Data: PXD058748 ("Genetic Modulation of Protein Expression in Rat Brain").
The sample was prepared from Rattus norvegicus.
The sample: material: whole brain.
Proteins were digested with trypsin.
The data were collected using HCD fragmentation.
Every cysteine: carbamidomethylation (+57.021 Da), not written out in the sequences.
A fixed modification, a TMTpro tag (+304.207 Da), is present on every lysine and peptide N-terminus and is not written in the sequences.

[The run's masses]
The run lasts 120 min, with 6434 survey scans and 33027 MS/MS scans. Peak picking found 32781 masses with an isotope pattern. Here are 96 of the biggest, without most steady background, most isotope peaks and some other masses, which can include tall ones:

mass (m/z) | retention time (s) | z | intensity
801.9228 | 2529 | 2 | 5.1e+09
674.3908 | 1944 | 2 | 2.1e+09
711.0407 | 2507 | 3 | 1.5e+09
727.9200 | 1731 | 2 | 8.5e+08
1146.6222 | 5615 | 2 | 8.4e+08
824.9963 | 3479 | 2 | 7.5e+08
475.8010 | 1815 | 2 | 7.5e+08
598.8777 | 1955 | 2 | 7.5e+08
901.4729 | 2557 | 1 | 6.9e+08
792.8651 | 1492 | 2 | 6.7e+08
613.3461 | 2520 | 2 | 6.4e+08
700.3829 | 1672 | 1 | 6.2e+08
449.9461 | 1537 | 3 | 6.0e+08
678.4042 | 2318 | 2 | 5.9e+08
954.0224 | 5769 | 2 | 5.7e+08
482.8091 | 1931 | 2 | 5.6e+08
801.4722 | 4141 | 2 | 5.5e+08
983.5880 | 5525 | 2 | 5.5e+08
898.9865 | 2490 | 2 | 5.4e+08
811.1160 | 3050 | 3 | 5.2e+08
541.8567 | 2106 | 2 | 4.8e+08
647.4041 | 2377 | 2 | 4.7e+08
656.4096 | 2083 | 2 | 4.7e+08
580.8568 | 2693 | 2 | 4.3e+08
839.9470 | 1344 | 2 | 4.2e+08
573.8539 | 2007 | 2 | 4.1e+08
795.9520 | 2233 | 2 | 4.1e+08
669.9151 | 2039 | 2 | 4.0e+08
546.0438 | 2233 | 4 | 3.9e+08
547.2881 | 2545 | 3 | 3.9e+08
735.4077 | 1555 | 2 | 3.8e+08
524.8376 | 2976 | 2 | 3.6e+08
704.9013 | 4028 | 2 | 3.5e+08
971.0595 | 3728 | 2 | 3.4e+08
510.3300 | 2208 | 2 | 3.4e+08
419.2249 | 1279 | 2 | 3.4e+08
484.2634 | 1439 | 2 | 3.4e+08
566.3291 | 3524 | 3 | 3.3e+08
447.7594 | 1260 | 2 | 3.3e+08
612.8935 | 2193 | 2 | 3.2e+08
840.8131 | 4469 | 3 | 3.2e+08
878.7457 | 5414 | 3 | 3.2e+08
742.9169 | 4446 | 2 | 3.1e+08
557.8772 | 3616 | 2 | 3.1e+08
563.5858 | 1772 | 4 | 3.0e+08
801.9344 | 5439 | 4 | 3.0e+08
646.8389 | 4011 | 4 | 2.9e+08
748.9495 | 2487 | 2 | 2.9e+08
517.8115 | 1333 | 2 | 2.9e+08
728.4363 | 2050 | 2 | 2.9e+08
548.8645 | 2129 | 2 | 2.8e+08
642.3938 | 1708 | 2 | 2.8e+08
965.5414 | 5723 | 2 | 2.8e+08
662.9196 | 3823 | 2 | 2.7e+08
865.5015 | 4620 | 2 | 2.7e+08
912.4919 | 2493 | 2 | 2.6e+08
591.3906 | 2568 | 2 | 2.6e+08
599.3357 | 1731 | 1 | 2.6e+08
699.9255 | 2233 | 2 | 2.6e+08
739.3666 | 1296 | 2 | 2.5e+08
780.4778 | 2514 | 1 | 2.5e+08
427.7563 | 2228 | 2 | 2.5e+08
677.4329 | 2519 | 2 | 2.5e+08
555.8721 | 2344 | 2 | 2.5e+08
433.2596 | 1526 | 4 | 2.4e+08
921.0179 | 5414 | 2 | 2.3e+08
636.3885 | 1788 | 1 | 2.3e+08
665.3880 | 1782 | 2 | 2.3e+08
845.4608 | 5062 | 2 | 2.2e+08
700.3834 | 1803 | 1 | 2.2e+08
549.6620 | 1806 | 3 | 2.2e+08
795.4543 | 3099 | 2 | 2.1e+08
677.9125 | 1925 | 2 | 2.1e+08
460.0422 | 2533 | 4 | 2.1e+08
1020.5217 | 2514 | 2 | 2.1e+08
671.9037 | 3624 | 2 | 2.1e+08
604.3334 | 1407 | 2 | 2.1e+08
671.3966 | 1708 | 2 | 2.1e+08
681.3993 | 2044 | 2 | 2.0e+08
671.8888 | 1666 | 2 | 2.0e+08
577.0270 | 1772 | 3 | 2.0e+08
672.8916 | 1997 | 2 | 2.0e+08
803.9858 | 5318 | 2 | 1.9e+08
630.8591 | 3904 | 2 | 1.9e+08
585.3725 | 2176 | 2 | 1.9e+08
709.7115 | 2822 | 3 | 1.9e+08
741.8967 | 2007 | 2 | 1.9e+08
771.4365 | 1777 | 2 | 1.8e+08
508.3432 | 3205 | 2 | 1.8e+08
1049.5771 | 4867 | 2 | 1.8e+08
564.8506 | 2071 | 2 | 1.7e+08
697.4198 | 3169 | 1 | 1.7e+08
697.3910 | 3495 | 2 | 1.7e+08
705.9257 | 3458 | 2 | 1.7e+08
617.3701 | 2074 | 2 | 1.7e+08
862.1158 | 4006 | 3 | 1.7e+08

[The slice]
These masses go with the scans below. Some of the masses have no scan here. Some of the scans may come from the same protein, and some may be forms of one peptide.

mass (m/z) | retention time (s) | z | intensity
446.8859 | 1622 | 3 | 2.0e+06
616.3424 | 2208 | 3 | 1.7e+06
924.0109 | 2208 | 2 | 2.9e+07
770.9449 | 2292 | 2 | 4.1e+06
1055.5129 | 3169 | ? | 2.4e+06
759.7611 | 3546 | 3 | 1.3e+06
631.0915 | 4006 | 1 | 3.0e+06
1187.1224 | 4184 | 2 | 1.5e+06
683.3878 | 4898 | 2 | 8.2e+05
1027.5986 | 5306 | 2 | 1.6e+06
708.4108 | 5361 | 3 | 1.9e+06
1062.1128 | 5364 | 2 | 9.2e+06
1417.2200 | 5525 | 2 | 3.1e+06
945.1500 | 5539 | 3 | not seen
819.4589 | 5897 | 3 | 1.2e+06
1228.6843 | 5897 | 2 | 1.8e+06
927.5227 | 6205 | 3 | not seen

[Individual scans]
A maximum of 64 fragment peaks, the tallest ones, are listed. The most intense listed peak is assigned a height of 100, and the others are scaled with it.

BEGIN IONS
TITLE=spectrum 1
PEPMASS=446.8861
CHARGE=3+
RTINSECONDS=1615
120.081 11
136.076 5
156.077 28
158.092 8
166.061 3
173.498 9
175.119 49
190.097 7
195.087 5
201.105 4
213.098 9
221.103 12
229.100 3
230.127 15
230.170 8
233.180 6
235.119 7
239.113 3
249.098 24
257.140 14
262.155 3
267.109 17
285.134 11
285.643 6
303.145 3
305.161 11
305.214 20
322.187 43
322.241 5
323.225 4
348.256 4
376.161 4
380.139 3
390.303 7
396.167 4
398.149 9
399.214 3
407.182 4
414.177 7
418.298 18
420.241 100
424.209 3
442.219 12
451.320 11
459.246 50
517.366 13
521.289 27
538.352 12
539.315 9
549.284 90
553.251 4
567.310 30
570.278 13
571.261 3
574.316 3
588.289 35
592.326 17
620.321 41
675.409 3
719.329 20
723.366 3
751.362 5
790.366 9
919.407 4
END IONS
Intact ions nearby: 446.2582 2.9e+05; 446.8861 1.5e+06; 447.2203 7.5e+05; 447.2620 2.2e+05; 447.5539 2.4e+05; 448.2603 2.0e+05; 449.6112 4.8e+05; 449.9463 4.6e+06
Best match: DEAMEHFR, probability 0.99
Fragment matches:
- imm F, 120.081
- y1-NH3, 158.092
- y1, 175.119
- y3^2+, 230.127
- int. EH-CO, 239.113
- int. EH-H2O, 249.098
- int. HF-CO, 257.140
- int. EH, 267.109
- int. HF, 285.134
- y4-H2O^2+, 285.643
- y2-NH3, 305.161
- cleaved tag, 305.214
- y2, 322.187
- int. MEH-H2O, 380.139
- int. EHF-H2O, 396.167
- int. MEH, 398.149
- int. EHF, 414.177
- b1, 420.241
- y3-NH3, 442.219
- y3, 459.246
- a2, 521.289
- b2, 549.284
- y4-H2O, 570.278
- y4-NH3, 571.261
- y4, 588.289
- a3, 592.326
- b3, 620.321
- y5, 719.329
- a4, 723.366
- b4, 751.362
- y6, 790.366
- y7, 919.407

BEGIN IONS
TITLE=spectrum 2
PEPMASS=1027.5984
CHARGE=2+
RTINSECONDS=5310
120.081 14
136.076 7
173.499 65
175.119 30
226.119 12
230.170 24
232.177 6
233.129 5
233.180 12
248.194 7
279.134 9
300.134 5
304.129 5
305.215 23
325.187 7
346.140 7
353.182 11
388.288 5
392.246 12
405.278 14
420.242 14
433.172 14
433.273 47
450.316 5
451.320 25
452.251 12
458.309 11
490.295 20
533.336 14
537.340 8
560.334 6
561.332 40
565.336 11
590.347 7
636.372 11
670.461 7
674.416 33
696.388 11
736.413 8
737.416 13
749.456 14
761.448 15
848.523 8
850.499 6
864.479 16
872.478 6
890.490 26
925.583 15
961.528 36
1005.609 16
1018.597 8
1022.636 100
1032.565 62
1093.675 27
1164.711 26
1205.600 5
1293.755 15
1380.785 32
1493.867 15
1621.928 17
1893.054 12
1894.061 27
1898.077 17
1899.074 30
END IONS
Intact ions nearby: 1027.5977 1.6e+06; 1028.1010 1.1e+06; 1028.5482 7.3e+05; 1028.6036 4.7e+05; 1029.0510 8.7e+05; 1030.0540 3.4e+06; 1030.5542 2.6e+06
Best match: QGALSEAAPPGTVIALVR, probability 0.99
Fragment matches:
- y1, 175.119
- cleaved tag, 305.215
- int. PPGT, 353.182
- a1, 405.278
- b1, 433.273
- int. PPGTV, 452.251
- y4, 458.309
- b2, 490.295
- a3, 533.336
- b3, 561.332
- int. PPGTVI, 565.336
- y6, 670.461
- b4, 674.416
- b5, 761.448
- b6-H2O, 872.478
- b6, 890.490
- y9, 925.583
- b7, 961.528
- y10-NH3, 1005.609
- prec-H2O^2+, 1018.597
- y10, 1022.636
- b8, 1032.565
- y11, 1093.675
- y12, 1164.711
- y13, 1293.755
- y14, 1380.785
- y15, 1493.867
- y17, 1621.928

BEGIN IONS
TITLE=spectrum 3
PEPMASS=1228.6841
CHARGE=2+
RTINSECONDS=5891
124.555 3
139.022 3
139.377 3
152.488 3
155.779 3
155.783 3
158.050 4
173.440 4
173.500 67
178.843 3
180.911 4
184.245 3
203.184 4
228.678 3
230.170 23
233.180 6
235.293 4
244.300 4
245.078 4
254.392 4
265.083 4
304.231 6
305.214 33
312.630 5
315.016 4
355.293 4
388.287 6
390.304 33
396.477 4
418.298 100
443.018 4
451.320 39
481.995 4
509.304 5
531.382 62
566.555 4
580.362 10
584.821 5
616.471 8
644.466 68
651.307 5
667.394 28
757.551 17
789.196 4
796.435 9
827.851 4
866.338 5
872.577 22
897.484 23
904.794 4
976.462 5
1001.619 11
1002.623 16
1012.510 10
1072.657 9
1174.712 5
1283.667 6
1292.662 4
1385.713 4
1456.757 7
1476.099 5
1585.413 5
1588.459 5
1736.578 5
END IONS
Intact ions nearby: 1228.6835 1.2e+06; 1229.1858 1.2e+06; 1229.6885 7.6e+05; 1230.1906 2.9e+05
Best match: ILLLDEATSALDTESEK, probability 0.99
Fragment matches:
- int. DE, 245.078
- cleaved tag, 305.214
- a1, 390.304
- b1, 418.298
- y1, 451.320
- b2, 531.382
- y2, 580.362
- a3, 616.471
- b3, 644.466
- y3, 667.394
- b4, 757.551
- y4, 796.435
- b5, 872.577
- y5, 897.484
- b6, 1001.619
- y6, 1012.510
- b7, 1072.657
- y9, 1283.667

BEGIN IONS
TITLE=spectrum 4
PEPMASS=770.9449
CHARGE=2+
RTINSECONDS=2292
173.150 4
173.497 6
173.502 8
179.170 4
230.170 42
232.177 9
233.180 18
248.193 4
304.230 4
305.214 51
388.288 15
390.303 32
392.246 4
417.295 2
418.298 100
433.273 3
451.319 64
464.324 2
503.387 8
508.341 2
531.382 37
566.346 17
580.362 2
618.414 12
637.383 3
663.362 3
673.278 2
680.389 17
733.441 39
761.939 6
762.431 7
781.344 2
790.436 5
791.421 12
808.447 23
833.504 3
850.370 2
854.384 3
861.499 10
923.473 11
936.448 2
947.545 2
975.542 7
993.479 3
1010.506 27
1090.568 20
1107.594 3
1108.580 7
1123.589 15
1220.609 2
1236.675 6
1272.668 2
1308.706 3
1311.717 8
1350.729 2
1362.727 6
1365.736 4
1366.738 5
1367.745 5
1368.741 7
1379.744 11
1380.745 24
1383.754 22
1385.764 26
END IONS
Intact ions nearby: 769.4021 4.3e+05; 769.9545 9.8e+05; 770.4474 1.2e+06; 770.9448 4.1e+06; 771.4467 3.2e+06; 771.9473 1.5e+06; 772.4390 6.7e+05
Best match: LISDQNDK, probability 0.99
Fragment matches:
- cleaved tag, 305.214
- a1, 390.303
- b1, 418.298
- y1, 451.319
- a2, 503.387
- b2, 531.382
- y2, 566.346
- b3, 618.414
- y3-NH3, 663.362
- y3, 680.389
- b4, 733.441
- prec-H2O^2+, 761.939
- prec-NH3^2+, 762.431
- y4-H2O, 790.436
- y4-NH3, 791.421
- y4, 808.447
- a5, 833.504
- b5, 861.499
- y5, 923.473
- a6, 947.545
- b6, 975.542
- y6-NH3, 993.479
- y6, 1010.506
- b7, 1090.568
- y7, 1123.589

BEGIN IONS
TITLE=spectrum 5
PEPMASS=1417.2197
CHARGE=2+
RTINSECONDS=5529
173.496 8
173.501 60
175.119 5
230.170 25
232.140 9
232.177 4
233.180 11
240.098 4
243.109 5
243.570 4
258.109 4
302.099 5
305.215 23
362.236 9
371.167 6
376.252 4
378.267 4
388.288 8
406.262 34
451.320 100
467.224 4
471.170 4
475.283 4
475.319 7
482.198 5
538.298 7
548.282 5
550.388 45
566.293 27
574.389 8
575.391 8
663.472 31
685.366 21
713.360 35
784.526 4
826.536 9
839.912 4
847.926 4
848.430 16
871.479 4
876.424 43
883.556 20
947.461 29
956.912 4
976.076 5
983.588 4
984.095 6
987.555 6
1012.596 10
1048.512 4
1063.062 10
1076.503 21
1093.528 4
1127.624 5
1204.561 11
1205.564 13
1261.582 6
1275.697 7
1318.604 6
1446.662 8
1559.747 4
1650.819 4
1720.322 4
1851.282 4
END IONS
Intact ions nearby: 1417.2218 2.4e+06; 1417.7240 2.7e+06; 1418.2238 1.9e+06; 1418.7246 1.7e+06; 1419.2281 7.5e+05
Best match: TCFYAEQGGQIFDEGYLVK, probability 0.99
Fragment matches:
- int. EQ-H2O, 240.098
- int. QGG, 243.109
- int. EQ, 258.109
- int. DEG, 302.099
- cleaved tag, 305.215
- int. QGGQ, 371.167
- a1, 378.267
- b1, 406.262
- y1, 451.320
- int. CFY, 471.170
- a2, 538.298
- b2-H2O, 548.282
- y2, 550.388
- b2, 566.293
- y3, 663.472
- a3, 685.366
- b3, 713.360
- y4, 826.536
- a4, 848.430
- b4, 876.424
- y5, 883.556
- b5, 947.461
- y6, 1012.596
- a6, 1048.512
- b6, 1076.503
- y7, 1127.624
- b7, 1204.561
- b7 iso1, 1205.564
- b8, 1261.582
- b9, 1318.604
- b10, 1446.662
- b11, 1559.747

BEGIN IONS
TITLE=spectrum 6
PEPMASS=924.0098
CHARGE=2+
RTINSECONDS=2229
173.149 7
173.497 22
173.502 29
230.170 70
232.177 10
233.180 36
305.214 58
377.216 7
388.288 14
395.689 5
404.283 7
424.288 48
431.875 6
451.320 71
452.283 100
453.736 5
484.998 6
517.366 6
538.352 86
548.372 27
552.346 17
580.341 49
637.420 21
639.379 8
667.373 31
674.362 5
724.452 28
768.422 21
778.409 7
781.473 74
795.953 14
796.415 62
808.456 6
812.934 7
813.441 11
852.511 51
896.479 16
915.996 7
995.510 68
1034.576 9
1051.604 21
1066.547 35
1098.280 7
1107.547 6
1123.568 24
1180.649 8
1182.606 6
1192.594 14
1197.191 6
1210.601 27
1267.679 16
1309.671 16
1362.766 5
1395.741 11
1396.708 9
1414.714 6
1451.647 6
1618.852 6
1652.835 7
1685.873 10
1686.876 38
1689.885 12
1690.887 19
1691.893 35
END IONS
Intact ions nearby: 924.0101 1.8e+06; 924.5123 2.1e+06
Best match: FQSEQAAGSVSK, probability 0.99
Fragment matches:
- cleaved tag, 305.214
- a1, 424.288
- y1, 451.320
- b1, 452.283
- y2, 538.352
- a2, 552.346
- b2, 580.341
- y3, 637.420
- a3, 639.379
- b3, 667.373
- y4, 724.452
- a4, 768.422
- b4-H2O, 778.409
- y5, 781.473
- b4, 796.415
- y6, 852.511
- b6, 995.510
- y8-NH3, 1034.576
- y8, 1051.604
- b7, 1066.547
- b8, 1123.568
- y9, 1180.649
- a9, 1182.606
- b9-H2O, 1192.594
- b9, 1210.601
- y10, 1267.679
- b10, 1309.671
- y11, 1395.741
- b11, 1396.708

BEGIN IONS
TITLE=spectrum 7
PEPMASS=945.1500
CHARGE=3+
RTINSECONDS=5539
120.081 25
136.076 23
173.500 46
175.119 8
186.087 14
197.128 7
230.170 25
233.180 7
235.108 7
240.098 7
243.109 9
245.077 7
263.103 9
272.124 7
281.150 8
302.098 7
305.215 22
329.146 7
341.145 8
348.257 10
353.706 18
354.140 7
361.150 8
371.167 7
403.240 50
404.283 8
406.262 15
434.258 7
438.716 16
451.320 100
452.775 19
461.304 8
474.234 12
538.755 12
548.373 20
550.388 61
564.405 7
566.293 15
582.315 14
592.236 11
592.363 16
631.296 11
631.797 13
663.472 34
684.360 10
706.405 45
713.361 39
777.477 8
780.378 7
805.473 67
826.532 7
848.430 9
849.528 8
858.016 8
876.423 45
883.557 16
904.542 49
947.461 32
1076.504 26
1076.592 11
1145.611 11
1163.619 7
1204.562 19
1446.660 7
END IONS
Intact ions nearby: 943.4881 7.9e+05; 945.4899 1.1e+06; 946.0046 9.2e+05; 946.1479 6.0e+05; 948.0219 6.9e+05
Same neutral mass as scan 5, in a different charge state and at about the same time. Recurring here: scan 5's b6, b7, b10, y1, y2, y3, y4 and y5.
Best match: TCFYAEQGGQIFDEGYLVK, probability 0.99
Fragment matches:
- imm F, 120.081
- imm Y, 136.076
- int. QGG, 243.109
- int. DEG, 302.098
- cleaved tag, 305.215
- int. AEQ, 329.146
- int. QGGQ, 371.167
- b1, 406.262
- y1, 451.320
- y2, 550.388
- b2, 566.293
- y3, 663.472
- b3, 713.361
- y4, 826.532
- a4, 848.430
- b4, 876.423
- y5, 883.557
- b5, 947.461
- b6, 1076.504
- b7, 1204.562
- b10, 1446.660

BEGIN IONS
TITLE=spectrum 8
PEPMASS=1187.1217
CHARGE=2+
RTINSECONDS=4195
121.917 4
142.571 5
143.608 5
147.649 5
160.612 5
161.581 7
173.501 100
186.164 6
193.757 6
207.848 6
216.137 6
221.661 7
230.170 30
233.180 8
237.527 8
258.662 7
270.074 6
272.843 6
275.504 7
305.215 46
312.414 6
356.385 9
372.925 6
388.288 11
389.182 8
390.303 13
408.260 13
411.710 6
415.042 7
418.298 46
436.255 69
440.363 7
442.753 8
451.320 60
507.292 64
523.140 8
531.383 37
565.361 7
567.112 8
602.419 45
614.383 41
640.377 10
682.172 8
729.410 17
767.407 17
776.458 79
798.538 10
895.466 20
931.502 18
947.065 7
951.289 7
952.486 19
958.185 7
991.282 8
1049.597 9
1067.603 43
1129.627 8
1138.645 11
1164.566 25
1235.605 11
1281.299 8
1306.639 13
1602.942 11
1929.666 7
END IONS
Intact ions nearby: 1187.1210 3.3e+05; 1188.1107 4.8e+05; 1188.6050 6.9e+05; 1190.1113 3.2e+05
Best match: MAPYQGPDAAPGALDYK, probability 0.99
Fragment matches:
- cleaved tag, 305.215
- int. PYQ, 389.182
- a1, 408.260
- b1, 436.255
- y1, 451.320
- b2, 507.292
- y2, 614.383
- y3, 729.410
- b4, 767.407
- b5, 895.466
- b6, 952.486
- y7-H2O, 1049.597
- y7, 1067.603
- y8, 1138.645
- b8, 1164.566
- b9, 1235.605
- b10, 1306.639

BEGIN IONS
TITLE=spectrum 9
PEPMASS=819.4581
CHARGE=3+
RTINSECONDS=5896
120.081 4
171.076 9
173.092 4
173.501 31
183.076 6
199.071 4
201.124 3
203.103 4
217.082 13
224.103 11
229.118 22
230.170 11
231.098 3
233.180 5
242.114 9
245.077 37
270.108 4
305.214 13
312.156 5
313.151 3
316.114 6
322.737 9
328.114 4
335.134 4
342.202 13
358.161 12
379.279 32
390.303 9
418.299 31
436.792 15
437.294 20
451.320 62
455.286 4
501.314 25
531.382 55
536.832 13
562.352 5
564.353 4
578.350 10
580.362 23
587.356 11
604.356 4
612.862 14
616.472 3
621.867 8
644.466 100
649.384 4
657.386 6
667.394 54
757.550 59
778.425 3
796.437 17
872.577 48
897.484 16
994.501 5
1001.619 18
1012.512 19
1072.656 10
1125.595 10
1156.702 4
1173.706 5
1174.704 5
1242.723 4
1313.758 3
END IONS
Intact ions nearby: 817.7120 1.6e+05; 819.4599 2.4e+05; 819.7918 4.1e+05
Same neutral mass as scan 3, at another charge and at about the same time. Recurring here: that scan's b6, b7, y1, y2, y3, y4, y5 and y6.
Best match: ILLLDEATSALDTESEK, probability 0.99
Fragment matches:
- int. AT, 173.092
- int. DT-H2O, 199.071
- int. LD-CO, 201.124
- int. TE-CO, 203.103
- int. DT, 217.082
- int. LD, 229.118
- int. TE, 231.098
- int. DE, 245.077
- cleaved tag, 305.214
- int. DEA, 316.114
- int. LLD, 342.202
- int. LDE, 358.161
- a1, 390.303
- b1, 418.299
- y1, 451.320
- int. LLLD, 455.286
- b2, 531.382
- y2-H2O, 562.352
- y2, 580.362
- a3, 616.472
- b3, 644.466
- y3-H2O, 649.384
- y3, 667.394
- b4, 757.550
- y4-H2O, 778.425
- y4, 796.437
- b5, 872.577
- y5, 897.484
- y6-H2O, 994.501
- b6, 1001.619
- y6, 1012.512
- b7, 1072.656
- y7, 1125.595
- b8, 1173.706
- b8 iso1, 1174.704
- b9-H2O, 1242.723
- b10-H2O, 1313.758

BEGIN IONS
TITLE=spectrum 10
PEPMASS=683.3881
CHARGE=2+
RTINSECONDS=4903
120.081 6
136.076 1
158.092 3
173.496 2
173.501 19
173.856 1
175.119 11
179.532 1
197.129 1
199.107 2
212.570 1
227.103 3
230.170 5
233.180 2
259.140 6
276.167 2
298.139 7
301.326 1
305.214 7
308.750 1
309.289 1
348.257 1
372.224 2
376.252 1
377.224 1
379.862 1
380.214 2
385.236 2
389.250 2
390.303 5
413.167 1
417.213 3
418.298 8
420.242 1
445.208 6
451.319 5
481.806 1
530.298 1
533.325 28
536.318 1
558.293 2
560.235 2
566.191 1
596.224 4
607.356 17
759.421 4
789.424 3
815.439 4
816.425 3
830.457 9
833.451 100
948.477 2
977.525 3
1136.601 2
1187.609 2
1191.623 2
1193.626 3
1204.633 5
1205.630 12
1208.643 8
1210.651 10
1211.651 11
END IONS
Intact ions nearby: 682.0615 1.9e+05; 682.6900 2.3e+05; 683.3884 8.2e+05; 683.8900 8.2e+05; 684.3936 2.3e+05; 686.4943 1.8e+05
Best match: IDPEAFITR, probability 0.99
Fragment matches:
- imm F, 120.081
- y1-NH3, 158.092
- y1, 175.119
- int. PE-CO, 199.107
- int. PE, 227.103
- y2-NH3, 259.140
- y2, 276.167
- int. PEA, 298.139
- cleaved tag, 305.214
- y3-NH3, 372.224
- y3, 389.250
- a1, 390.303
- int. DPEA, 413.167
- b1, 418.298
- int. PEAF, 445.208
- b2, 533.325
- y4, 536.318
- int. PEAFI, 558.293
- y5, 607.356
- b4, 759.421
- y7-H2O, 815.439
- y7-NH3, 816.425
- b5, 830.457
- y7, 833.451
- y8, 948.477
- b6, 977.525

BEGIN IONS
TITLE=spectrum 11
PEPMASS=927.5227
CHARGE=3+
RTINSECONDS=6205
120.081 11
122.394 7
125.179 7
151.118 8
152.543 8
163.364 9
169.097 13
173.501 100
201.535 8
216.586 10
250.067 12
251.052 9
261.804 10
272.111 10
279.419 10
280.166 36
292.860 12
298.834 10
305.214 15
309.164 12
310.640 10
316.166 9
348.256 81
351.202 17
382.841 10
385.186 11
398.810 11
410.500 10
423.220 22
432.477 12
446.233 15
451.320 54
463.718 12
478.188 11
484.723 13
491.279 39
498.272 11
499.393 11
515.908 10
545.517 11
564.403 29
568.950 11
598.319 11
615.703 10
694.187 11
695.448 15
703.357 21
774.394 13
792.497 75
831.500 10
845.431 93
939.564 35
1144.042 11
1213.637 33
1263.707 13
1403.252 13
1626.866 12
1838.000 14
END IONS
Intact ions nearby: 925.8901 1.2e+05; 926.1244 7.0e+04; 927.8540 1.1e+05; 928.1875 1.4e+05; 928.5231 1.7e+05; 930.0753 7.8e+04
Best match: GEPDAAPLSAPAFSLIFPMLK, probability 0.99
Fragment matches:
- imm F, 120.081
- cleaved tag, 305.214
- int. PAF, 316.166
- y1, 451.320
- b2, 491.279
- y2, 564.403
- y3, 695.448
- b4, 703.357
- b5, 774.394
- y4, 792.497
- b6, 845.431
- y5, 939.564
- b10, 1213.637

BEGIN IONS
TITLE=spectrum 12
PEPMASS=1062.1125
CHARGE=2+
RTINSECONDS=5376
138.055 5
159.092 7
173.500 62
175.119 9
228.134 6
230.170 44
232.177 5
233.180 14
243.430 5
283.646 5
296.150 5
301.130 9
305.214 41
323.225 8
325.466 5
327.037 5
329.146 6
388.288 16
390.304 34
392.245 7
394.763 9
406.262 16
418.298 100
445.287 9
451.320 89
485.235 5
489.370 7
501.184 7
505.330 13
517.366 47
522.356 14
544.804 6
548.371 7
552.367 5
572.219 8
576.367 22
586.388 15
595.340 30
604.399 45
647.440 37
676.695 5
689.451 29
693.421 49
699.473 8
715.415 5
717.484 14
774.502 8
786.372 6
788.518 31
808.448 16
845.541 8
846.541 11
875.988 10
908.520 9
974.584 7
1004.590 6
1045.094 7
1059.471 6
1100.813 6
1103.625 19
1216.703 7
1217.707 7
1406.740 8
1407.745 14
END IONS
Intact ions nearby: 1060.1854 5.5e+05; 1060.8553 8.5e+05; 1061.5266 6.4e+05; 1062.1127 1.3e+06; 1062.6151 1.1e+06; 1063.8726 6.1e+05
Best match: LVSIGAEEIVDGNAK, probability 0.99
Fragment matches:
- cleaved tag, 305.214
- a1, 390.304
- b1, 418.298
- y1, 451.320
- a2, 489.370
- y2-NH3, 505.330
- b2, 517.366
- y2, 522.356
- b3-H2O, 586.388
- b3, 604.399
- y4, 693.421
- b4-H2O, 699.473
- b4, 717.484
- b5, 774.502
- y5, 808.448
- b6, 845.541
- b7, 974.584
- b8, 1103.625
- b9, 1216.703
- b9 iso1, 1217.707
- y11, 1406.740

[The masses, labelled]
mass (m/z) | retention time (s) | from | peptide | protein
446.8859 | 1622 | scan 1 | DEAMEHFR | Ndufaf1
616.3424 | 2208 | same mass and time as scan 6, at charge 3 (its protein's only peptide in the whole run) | FQSEQAAGSVSK | Fis1 (rests on one peptide)
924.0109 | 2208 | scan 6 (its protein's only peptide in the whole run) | FQSEQAAGSVSK | Fis1 (rests on one peptide)
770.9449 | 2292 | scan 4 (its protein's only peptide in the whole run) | LISDQNDK | Lmnb2 (rests on one peptide)
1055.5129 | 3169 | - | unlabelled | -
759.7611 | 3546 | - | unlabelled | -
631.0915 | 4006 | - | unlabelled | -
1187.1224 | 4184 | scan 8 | MAPYQGPDAAPGALDYK | Actn4
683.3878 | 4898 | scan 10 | IDPEAFITR | Gcn1
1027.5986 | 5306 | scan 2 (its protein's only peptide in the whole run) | QGALSEAAPPGTVIALVR | Pcdh17 (rests on one peptide)
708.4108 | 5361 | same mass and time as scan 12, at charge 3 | LVSIGAEEIVDGNAK | Actn4
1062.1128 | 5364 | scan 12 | LVSIGAEEIVDGNAK | Actn4
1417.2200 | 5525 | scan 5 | TCFYAEQGGQIFDEGYLVK | Aars1
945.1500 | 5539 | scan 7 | TCFYAEQGGQIFDEGYLVK | Aars1
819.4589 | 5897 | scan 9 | ILLLDEATSALDTESEK | Abcb1a (or a close relative)
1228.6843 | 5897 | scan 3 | ILLLDEATSALDTESEK | Abcb1a (or a close relative)
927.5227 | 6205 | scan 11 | GEPDAAPLSAPAFSLIFPMLK | Gcn1

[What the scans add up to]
- Scans 8 and 12: 2 peptides of Alpha-actinin-4 (Actn4, Q9QXQ0). These scans cover residues 126-140 and 883-899 of its 911 residues.
- Scans 10 and 11: 2 peptides of Stalled ribosome sensor GCN1 (Gcn1, F1LRI5). These scans cover residues 696-704 and 966-986 of its 2671 residues.